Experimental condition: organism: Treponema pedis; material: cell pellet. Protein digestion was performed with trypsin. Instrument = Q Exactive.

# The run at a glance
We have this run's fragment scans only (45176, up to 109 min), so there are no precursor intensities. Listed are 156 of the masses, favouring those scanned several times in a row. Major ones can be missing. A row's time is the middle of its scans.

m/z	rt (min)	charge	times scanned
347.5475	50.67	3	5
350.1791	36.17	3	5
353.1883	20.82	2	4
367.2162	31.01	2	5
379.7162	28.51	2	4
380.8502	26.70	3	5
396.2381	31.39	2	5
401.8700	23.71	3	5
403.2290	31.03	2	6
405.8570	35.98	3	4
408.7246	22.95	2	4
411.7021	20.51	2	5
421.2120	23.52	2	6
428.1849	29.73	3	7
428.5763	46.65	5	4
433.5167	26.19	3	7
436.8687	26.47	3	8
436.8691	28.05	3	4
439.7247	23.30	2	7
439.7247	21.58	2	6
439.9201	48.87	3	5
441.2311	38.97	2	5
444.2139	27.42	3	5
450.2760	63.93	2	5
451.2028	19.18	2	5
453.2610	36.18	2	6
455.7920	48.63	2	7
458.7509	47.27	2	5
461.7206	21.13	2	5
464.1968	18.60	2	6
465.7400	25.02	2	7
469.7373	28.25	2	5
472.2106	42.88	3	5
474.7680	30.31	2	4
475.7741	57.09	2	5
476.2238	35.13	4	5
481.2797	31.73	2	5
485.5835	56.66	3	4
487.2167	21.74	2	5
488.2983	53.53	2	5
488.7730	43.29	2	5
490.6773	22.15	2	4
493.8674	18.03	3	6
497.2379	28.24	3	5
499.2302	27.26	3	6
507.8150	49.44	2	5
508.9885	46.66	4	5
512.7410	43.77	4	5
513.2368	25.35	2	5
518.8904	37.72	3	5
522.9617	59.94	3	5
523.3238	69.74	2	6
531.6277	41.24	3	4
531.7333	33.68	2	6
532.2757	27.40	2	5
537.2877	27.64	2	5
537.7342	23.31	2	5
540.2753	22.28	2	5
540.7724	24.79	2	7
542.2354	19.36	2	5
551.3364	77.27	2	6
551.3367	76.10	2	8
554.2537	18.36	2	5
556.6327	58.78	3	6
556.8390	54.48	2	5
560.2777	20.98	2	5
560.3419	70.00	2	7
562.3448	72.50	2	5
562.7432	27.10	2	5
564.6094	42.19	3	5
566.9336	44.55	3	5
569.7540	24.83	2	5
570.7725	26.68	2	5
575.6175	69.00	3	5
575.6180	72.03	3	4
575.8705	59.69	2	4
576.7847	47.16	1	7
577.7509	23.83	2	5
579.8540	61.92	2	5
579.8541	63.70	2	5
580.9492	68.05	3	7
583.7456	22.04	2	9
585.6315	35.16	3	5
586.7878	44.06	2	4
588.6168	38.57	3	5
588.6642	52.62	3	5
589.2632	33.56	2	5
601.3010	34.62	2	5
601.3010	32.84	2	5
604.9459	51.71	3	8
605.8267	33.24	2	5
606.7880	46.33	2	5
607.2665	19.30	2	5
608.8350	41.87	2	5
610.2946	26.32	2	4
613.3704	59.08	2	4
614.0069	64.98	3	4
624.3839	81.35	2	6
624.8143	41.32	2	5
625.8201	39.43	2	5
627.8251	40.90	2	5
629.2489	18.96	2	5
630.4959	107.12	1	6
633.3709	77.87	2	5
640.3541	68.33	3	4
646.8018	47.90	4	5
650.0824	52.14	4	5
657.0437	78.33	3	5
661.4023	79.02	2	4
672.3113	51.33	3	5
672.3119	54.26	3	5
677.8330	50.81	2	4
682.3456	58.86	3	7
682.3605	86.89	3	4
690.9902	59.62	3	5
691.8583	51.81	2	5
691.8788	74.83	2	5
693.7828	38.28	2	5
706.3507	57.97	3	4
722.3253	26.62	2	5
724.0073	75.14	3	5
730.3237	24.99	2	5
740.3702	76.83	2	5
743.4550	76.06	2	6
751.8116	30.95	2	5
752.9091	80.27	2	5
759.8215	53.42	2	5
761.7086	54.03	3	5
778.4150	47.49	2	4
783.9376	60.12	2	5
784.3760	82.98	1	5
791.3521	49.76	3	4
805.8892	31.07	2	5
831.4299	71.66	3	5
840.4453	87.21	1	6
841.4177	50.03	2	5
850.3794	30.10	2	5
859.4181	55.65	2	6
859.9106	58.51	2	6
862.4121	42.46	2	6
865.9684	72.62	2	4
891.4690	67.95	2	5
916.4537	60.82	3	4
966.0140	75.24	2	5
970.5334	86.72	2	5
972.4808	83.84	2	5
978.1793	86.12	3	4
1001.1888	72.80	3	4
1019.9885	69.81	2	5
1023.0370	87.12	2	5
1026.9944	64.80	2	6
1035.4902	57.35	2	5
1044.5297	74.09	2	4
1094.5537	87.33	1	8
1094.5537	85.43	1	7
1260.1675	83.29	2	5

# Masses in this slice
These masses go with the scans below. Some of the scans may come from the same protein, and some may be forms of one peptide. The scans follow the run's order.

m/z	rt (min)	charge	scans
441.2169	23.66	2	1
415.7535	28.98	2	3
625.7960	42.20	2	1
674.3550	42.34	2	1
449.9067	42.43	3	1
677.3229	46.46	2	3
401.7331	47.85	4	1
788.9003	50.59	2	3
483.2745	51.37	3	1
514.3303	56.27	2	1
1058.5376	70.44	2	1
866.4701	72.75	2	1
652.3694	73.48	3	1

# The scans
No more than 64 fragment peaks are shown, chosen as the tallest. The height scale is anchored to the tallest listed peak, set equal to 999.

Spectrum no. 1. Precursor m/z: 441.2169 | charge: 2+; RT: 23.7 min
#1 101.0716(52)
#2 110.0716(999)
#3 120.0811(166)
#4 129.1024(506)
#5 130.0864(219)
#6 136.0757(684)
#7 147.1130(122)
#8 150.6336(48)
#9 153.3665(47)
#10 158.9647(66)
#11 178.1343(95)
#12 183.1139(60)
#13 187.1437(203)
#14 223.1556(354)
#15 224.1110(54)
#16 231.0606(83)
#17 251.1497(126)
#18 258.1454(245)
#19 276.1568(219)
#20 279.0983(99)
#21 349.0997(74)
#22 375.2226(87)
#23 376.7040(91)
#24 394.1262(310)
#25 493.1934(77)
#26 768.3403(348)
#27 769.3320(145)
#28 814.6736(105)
Marked peaks: [(147.11, "y1 +K"), (276.16, "y2 +E"), (375.22, "y3 +V"), (279.10, "b2 +YD"), (394.13, "b3 +D"), (129.10, "y1-H2O"), (130.09, "y1-NH3"), (258.15, "y2-H2O"), (136.08, "immonium Y")]
Possible sequences: {"YDDLVEK": 0.80}
Protein: DEAD/DEAH box helicase (FUT82_12490, A0AAE6M970, Treponema phagedenis), if the peptide is right

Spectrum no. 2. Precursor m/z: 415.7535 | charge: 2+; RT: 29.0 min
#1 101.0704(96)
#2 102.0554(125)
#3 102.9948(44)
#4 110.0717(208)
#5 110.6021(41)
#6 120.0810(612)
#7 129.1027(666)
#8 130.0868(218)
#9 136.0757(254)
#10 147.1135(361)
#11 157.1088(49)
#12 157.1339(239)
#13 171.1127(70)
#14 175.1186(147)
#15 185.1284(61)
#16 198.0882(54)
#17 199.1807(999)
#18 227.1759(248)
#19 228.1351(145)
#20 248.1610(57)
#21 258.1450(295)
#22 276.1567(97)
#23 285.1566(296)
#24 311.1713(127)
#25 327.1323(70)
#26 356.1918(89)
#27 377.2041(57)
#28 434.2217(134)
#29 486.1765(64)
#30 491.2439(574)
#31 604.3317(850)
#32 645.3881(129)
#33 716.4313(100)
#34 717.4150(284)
Marked peaks: [(147.11, "y1 +K"), (276.16, "y2 +E"), (377.20, "y3 +T"), (434.22, "y4 +G"), (491.24, "y5 +G"), (604.33, "y6 +L"), (717.42, "y7 +L"), (227.18, "b2 +IL"), (129.10, "y1-H2O"), (130.09, "y1-NH3"), (258.15, "y2-H2O"), (199.18, "a2"), (171.11, "internal-LG"), (228.14, "internal-LGG"), (102.06, "immonium E")]
Possible sequences: {"ILLGGTEK": 0.99}
Protein: Selenide, water dikinase (selD, S5ZX76, Treponema pedis)

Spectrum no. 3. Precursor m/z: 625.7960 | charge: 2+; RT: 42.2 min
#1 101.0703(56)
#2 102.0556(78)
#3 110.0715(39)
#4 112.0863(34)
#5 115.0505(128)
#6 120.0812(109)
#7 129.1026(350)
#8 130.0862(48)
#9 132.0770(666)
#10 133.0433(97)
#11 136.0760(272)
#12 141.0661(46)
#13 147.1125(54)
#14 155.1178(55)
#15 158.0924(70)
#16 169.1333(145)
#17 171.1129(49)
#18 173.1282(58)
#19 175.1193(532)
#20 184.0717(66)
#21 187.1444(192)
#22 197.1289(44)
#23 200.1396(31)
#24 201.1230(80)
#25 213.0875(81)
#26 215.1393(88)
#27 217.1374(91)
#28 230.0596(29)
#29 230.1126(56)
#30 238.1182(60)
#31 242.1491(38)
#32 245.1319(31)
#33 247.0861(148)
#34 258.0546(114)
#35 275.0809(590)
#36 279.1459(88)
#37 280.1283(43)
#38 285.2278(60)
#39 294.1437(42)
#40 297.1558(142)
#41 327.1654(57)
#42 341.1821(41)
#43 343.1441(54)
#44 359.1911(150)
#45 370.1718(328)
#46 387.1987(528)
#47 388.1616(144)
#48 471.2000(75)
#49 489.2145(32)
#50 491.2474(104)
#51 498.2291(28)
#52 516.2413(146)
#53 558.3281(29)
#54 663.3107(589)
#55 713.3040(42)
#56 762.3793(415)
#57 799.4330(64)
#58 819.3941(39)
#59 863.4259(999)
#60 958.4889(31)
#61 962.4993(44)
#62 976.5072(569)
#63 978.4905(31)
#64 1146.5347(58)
Marked peaks: [(175.12, "y1 +R"), (387.20, "y3 +PD"), (516.24, "y4 +E"), (663.31, "y5 +F"), (762.38, "y6 +V"), (863.43, "y7 +T"), (976.51, "y8 +L"), (275.08, "b2 +NC[Carbamidomethyl]"), (388.16, "b3 +L"), (489.21, "b4 +T"), (158.09, "y1-NH3"), (370.17, "y3-NH3"), (498.23, "y4-H2O"), (258.05, "b2-NH3"), (471.20, "b4-H2O"), (247.09, "a2"), (173.13, "internal-TV-CO"), (187.14, "internal-LT-CO"), (197.13, "internal-LT-H2O"), (201.12, "internal-TV"), (213.09, "internal-PD"), (215.14, "internal-LT"), (102.06, "immonium E"), (112.09, "immonium R-NH3"), (120.08, "immonium F"), (133.04, "immonium C(cam)")]
Possible sequences: {"NC[Carbamidomethyl]LTVFEPDR": 0.99}
Protein: AMP-dependent synthetase/ligase domain-containing protein (HMPREF9195_02196, A0AA87NNZ4, Treponema medium)

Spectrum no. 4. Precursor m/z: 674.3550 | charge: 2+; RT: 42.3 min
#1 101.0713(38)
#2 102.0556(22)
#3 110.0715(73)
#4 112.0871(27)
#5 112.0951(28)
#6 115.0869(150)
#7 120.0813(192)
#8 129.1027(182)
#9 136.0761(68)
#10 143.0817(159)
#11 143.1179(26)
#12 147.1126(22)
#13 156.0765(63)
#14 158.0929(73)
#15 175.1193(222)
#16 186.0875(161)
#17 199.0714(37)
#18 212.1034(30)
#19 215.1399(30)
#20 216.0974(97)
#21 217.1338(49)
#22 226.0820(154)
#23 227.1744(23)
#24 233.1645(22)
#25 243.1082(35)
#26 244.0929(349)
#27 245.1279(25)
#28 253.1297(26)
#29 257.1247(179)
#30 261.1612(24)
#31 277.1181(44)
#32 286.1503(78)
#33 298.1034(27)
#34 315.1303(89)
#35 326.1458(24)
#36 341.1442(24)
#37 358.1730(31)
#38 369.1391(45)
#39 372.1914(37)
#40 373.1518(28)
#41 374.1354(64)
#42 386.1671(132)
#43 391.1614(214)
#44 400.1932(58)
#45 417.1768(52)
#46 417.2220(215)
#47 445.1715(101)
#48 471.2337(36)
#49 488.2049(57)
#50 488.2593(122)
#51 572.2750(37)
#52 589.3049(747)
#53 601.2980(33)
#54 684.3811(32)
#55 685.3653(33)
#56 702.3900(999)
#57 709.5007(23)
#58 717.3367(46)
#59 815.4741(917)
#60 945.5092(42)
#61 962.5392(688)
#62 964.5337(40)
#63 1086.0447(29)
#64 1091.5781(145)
Marked peaks: [(175.12, "y1 +R"), (417.22, "y4 +GGQ"), (488.26, "y5 +A"), (589.30, "y6 +T"), (702.39, "y7 +L"), (815.47, "y8 +L"), (962.54, "y9 +F"), (1091.58, "y10 +E"), (143.08, "b2 +AA"), (257.12, "b3 +N"), (386.17, "b4 +E"), (158.09, "y1-NH3"), (286.15, "y2-NH3"), (400.19, "y4-NH3"), (471.23, "y5-NH3"), (572.28, "y6-NH3"), (684.38, "y7-H2O"), (685.37, "y7-NH3"), (945.51, "y9-NH3"), (369.14, "b4-NH3"), (115.09, "a2"), (358.17, "a4"), (186.09, "internal-AN"), (215.14, "internal-LT"), (216.10, "internal-NE-CO"), (226.08, "internal-NE-H2O"), (227.17, "internal-LL"), (233.16, "internal-FL-CO"), (243.11, "internal-GGQ"), (244.09, "internal-NE"), (261.16, "internal-FL"), (277.12, "internal-EF"), (315.13, "internal-ANE"), (373.15, "internal-NEF-H2O"), (391.16, "internal-NEF"), (101.07, "immonium Q"), (102.06, "immonium E"), (112.09, "immonium R-NH3"), (120.08, "immonium F")]
Possible sequences: {"AANEFLLTAGGQR": 0.99}
Protein: Selenide, water dikinase (selD, S5ZX76, Treponema pedis)

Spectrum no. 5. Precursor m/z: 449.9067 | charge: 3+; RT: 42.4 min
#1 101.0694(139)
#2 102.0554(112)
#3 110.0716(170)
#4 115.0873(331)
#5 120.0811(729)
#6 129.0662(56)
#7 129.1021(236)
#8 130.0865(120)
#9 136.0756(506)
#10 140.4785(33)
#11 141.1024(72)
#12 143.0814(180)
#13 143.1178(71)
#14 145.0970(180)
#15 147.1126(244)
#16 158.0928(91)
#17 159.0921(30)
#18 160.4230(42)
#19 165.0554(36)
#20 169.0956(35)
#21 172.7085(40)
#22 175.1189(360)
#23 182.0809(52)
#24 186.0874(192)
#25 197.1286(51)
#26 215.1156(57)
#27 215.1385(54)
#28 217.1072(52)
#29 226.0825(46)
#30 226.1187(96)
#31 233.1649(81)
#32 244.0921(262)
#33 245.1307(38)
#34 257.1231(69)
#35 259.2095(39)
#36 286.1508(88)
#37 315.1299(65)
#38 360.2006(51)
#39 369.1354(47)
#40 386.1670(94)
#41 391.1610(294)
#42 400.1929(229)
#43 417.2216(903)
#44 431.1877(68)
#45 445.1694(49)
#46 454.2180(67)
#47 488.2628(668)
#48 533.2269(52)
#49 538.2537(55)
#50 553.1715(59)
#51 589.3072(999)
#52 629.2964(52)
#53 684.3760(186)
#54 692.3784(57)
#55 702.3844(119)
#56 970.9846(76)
The same neutral mass as scan 4, at another charge and at about the same time. Recurring here: scan 4's b2, b3, b4, y1, y4, y5, y6 and y7.
Marked peaks: [(175.12, "y1 +R"), (360.20, "y3 +GQ"), (417.22, "y4 +G"), (488.26, "y5 +A"), (589.31, "y6 +T"), (702.38, "y7 +L"), (143.08, "b2 +AA"), (257.12, "b3 +N"), (386.17, "b4 +E"), (533.23, "b5 +F"), (158.09, "y1-NH3"), (286.15, "y2-NH3"), (400.19, "y4-NH3"), (684.38, "y7-H2O"), (369.14, "b4-NH3"), (629.30, "b6-NH3"), (115.09, "a2"), (129.07, "internal-AG"), (186.09, "internal-AN"), (197.13, "internal-LT-H2O"), (215.14, "internal-LT"), (226.08, "internal-NE-H2O"), (244.09, "internal-NE"), (315.13, "internal-ANE"), (391.16, "internal-NEF"), (101.07, "immonium Q"), (102.06, "immonium E"), (120.08, "immonium F")]
Possible sequences: {"AANEFLLTAGGQR": 0.99}
Protein: Selenide, water dikinase (selD, S5ZX76, Treponema pedis)

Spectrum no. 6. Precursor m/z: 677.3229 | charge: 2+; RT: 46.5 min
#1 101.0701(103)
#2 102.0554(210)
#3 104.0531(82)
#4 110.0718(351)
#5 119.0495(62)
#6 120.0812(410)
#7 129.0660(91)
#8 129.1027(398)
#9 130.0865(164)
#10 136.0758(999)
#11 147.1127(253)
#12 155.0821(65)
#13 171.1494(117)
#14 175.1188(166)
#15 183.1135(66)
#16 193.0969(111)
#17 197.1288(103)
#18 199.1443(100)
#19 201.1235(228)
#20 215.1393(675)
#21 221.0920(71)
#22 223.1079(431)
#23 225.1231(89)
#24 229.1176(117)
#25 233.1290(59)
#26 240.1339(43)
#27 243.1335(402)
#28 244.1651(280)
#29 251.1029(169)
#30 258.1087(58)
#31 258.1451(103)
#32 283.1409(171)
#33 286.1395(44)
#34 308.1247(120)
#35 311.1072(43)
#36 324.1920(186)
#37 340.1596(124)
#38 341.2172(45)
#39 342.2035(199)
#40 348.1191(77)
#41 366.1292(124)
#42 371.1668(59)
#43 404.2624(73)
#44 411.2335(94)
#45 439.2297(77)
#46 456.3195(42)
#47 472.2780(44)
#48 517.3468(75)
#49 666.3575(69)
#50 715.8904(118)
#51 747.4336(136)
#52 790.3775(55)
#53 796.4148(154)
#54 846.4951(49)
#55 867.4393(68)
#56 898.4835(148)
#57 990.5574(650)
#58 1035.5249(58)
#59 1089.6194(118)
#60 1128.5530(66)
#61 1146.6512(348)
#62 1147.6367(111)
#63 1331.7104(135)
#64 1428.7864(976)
Marked peaks: no assignments
Possible sequences: no peptide assigned
Part of the spectrum fits: EIVVYPGQGVGSVTEITKR [z=3] - y1 175.12, b2 243.13, b3 342.20, y3 404.26, y4 517.35, y6 747.43, y9 990.56, y10 1089.62, y11 1146.65, y14 1428.79

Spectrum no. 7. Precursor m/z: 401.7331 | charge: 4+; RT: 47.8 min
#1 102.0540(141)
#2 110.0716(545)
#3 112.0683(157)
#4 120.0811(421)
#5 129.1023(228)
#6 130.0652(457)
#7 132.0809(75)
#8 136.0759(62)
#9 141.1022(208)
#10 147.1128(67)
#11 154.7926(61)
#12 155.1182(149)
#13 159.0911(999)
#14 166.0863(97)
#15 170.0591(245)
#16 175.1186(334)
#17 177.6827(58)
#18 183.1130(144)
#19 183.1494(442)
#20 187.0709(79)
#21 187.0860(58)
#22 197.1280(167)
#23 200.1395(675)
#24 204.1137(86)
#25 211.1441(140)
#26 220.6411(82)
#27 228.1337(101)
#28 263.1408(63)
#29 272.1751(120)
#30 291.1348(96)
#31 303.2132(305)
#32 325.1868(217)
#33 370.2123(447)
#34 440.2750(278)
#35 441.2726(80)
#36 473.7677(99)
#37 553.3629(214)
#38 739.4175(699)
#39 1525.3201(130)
Marked peaks: [(175.12, "y1 +R"), (303.21, "y2 +K"), (440.28, "y3 +H"), (220.64, "y3²⁺"), (553.36, "y4 +I"), (739.42, "y6 +GE"), (370.21, "y6²⁺"), (228.13, "b2 +NL"), (325.19, "b3 +P"), (200.14, "a2"), (183.15, "internal-LP-CO"), (187.07, "internal-GE"), (211.14, "internal-LP"), (102.05, "immonium E"), (110.07, "immonium H"), (159.09, "immonium W")]
Possible sequences: {"NLPLWQIGEIHKR": 0.99}
Protein: Selenide, water dikinase (selD, S5ZX76, Treponema pedis)

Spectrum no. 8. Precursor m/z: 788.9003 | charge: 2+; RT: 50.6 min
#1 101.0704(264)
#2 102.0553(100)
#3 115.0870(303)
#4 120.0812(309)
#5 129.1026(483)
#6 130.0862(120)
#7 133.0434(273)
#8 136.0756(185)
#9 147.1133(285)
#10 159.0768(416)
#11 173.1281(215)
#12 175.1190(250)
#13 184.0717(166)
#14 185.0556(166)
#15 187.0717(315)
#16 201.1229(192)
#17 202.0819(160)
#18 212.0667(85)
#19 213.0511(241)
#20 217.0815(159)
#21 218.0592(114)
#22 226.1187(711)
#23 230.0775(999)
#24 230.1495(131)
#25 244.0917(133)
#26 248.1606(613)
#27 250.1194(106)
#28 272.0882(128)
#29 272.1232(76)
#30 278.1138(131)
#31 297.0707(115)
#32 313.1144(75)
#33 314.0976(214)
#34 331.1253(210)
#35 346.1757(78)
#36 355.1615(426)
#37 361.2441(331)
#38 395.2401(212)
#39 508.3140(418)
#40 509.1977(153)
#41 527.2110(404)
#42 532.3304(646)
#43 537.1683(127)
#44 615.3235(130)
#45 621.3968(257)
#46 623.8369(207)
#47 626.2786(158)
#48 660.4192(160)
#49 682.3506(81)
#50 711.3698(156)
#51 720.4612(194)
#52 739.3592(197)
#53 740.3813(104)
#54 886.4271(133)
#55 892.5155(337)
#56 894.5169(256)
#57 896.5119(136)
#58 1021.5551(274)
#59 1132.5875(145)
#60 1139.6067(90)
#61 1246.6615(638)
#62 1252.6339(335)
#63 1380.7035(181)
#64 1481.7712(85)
Marked peaks: [(147.11, "y1 +K"), (248.16, "y2 +T"), (361.24, "y3 +L"), (508.31, "y4 +F"), (621.40, "y5 +L"), (720.46, "y6 +V"), (892.52, "y8 +GD"), (1021.56, "y9 +E"), (1246.66, "y11 +PQ"), (623.84, "y11²⁺"), (230.08, "b2 +ND"), (331.13, "b3 +T"), (129.10, "y1-H2O"), (130.09, "y1-NH3"), (230.15, "y2-H2O"), (1132.59, "y10-NH3"), (615.32, "y11-NH3²⁺"), (212.07, "b2-H2O"), (213.05, "b2-NH3"), (313.11, "b3-H2O"), (314.10, "b3-NH3"), (202.08, "a2"), (159.08, "internal-EG-CO"), (187.07, "internal-EG"), (217.08, "internal-DT"), (226.12, "internal-PQ"), (272.12, "internal-GDV"), (355.16, "internal-PQE"), (527.21, "internal-PQEGD"), (626.28, "internal-PQEGDV"), (101.07, "immonium Q"), (102.06, "immonium E"), (120.08, "immonium F")]
Possible sequences: {"NDTPQEGDVLFLTK": 0.99}
Protein: Selenide, water dikinase (selD, S5ZX76, Treponema pedis)

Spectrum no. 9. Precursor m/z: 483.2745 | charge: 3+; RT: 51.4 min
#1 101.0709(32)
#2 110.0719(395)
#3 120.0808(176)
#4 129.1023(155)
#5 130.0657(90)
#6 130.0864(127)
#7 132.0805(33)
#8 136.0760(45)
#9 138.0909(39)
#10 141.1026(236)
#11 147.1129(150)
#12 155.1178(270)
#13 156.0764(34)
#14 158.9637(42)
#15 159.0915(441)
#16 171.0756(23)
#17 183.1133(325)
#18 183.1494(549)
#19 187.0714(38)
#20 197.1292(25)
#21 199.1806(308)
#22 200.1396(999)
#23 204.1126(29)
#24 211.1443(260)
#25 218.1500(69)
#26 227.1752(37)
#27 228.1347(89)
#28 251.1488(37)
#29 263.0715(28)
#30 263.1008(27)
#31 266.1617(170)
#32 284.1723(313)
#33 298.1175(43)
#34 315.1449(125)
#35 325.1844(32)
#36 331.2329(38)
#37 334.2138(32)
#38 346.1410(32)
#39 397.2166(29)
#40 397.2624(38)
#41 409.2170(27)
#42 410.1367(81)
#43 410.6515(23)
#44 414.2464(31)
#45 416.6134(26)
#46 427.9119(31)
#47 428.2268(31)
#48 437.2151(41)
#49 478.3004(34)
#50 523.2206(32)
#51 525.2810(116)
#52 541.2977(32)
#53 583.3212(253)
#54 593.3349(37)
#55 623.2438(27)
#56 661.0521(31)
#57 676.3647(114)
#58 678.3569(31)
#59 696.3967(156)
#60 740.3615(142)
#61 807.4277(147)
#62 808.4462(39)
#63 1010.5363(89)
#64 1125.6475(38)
Against scan 7, this peptide measures about 156.10 Da lighter. Shared peaks include that scan's b2 and b3. Moved by the same mass: that scan's y2 to 147.11 (y1 here), y3 to 284.17 (y2 here), y4 to 397.26 (y3 here), y6 to 583.32 (y5 here).
Marked peaks: [(147.11, "y1 +K"), (284.17, "y2 +H"), (397.26, "y3 +I"), (583.32, "y5 +GE"), (696.40, "y6 +I"), (1010.54, "y8 +WQ"), (228.13, "b2 +NL"), (325.18, "b3 +P"), (129.10, "y1-H2O"), (130.09, "y1-NH3"), (266.16, "y2-H2O"), (807.43, "y7-NH3"), (200.14, "a2"), (183.15, "internal-LP-CO"), (187.07, "internal-GE"), (211.14, "internal-LP"), (251.15, "internal-IH"), (315.14, "internal-WQ"), (428.23, "internal-LWQ"), (437.22, "internal-GEIH"), (525.28, "internal-PLWQ"), (101.07, "immonium Q"), (110.07, "immonium H"), (159.09, "immonium W")]
Possible sequences: {"NLPLWQIGEIHK": 0.99}
Protein: Selenide, water dikinase (selD, S5ZX76, Treponema pedis)

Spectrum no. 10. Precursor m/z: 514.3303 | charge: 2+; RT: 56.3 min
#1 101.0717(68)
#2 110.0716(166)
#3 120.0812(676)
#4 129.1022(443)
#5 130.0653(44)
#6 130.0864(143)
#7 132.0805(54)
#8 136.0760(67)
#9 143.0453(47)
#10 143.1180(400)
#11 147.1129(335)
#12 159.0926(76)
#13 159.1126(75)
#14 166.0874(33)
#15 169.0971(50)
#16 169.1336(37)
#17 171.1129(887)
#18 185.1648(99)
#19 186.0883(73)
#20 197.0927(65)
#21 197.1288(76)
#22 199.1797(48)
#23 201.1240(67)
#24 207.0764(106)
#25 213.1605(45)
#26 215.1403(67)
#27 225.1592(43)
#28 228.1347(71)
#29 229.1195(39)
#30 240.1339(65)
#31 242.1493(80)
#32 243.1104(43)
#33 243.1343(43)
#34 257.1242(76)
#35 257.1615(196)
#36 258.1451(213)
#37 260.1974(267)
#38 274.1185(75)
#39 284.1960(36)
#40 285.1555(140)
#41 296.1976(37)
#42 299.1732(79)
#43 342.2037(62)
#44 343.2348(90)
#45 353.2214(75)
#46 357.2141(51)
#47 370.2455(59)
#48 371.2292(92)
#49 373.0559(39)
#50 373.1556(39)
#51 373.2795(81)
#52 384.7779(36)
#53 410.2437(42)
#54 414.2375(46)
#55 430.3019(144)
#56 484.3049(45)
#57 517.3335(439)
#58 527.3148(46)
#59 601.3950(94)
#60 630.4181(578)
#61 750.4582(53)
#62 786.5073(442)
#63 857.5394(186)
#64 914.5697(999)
Marked peaks: [(147.11, "y1 +K"), (260.20, "y2 +L"), (373.28, "y3 +L"), (430.30, "y4 +G"), (517.33, "y5 +S"), (630.42, "y6 +L"), (786.51, "y8 +GV"), (857.54, "y9 +A"), (914.57, "y10 +G"), (171.11, "b2 +IG"), (242.15, "b3 +A"), (299.17, "b4 +G"), (129.10, "y1-H2O"), (130.09, "y1-NH3"), (750.46, "b9-H2O"), (143.12, "a2"), (185.16, "internal-VL-CO"), (186.09, "internal-GAG"), (201.12, "internal-LS"), (213.16, "internal-VL"), (228.13, "internal-AGV"), (240.13, "internal-LSG-H2O"), (258.15, "internal-LSG"), (284.20, "internal-GLL"), (285.16, "internal-GAGV"), (357.21, "internal-GVLS"), (371.23, "internal-LSGL")]
Possible sequences: {"IGAGVLSGLLK": 0.99}
Protein: Selenide, water dikinase (selD, S5ZX76, Treponema pedis)

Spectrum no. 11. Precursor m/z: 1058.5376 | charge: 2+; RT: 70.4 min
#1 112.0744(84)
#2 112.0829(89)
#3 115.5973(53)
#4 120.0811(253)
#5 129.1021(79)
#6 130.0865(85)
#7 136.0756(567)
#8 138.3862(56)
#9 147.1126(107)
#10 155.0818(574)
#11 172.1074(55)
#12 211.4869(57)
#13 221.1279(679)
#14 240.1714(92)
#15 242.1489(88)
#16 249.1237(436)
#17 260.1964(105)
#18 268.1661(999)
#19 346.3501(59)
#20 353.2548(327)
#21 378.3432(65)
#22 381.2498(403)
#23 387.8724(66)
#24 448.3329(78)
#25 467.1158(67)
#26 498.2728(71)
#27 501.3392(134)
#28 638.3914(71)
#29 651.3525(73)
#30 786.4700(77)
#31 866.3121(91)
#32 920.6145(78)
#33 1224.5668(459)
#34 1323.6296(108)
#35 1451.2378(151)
Marked peaks: [(147.11, "y1 +K"), (260.20, "y2 +I"), (501.34, "y5 +AAV"), (1224.57, "y12"), (1323.63, "y13 +V"), (249.12, "b2 +TF"), (129.10, "y1-H2O"), (130.09, "y1-NH3"), (221.13, "a2"), (155.08, "internal-PG"), (242.15, "internal-AAV"), (268.17, "internal-PGL"), (381.25, "internal-PGLL"), (120.08, "immonium F"), (136.08, "immonium Y")]
Possible sequences: {"TFYPGLLVGFDSSDDAAVIK picked at isotope +1": 0.85}
Protein: Selenide, water dikinase (selD, S5ZX76, Treponema pedis)

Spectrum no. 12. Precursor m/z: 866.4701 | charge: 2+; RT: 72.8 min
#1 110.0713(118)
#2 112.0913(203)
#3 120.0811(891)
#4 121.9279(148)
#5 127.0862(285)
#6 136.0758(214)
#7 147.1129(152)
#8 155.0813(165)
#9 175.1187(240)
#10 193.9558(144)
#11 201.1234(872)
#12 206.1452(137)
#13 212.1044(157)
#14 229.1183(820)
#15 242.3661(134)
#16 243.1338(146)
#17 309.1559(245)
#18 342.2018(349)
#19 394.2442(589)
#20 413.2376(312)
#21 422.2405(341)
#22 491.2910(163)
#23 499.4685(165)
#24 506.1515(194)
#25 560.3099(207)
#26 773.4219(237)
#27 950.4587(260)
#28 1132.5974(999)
Marked peaks: no assignments
Possible sequences: no peptide assigned

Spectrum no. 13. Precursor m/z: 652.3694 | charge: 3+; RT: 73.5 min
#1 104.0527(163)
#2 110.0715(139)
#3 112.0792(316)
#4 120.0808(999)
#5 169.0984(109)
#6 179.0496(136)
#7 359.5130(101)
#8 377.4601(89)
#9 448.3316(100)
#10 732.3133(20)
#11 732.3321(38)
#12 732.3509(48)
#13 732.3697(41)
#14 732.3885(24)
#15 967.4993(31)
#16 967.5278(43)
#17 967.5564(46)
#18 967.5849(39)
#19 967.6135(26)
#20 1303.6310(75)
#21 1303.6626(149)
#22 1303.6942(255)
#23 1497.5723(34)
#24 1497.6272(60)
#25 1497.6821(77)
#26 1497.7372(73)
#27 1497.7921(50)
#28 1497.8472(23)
Marked peaks: no assignments
Possible sequences: unknown

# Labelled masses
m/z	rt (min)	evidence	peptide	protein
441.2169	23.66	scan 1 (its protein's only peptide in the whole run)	YDDLVEK (uncertain)	DEAD/DEAH box helicase (A0AAE6M970), if the peptide is right (rests on one peptide)
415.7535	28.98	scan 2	ILLGGTEK	selD
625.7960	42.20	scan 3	NC[Carbamidomethyl]LTVFEPDR	AMP-dependent synthetase/ligase domain-containing protein (A0AA87NNZ4)
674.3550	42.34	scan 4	AANEFLLTAGGQR	selD
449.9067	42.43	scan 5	AANEFLLTAGGQR	selD
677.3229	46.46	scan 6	unknown	-
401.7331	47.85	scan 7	NLPLWQIGEIHKR	selD
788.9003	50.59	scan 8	NDTPQEGDVLFLTK	selD
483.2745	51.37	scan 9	NLPLWQIGEIHK	selD
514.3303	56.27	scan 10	IGAGVLSGLLK	selD
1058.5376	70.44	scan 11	TFYPGLLVGFDSSDDAAVIK picked at isotope +1	selD
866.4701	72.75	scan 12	unknown	-
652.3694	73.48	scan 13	unknown	-

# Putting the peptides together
- Scans 2, 4, 5, 7, 8, 9, 10 and 11: 7 peptides of Selenide, water dikinase (selD, S5ZX76, Treponema pedis). These scans cover residues 18-28, 33-52, 119-126, 163-176, 261-273 and 324-336 of its 344 residues.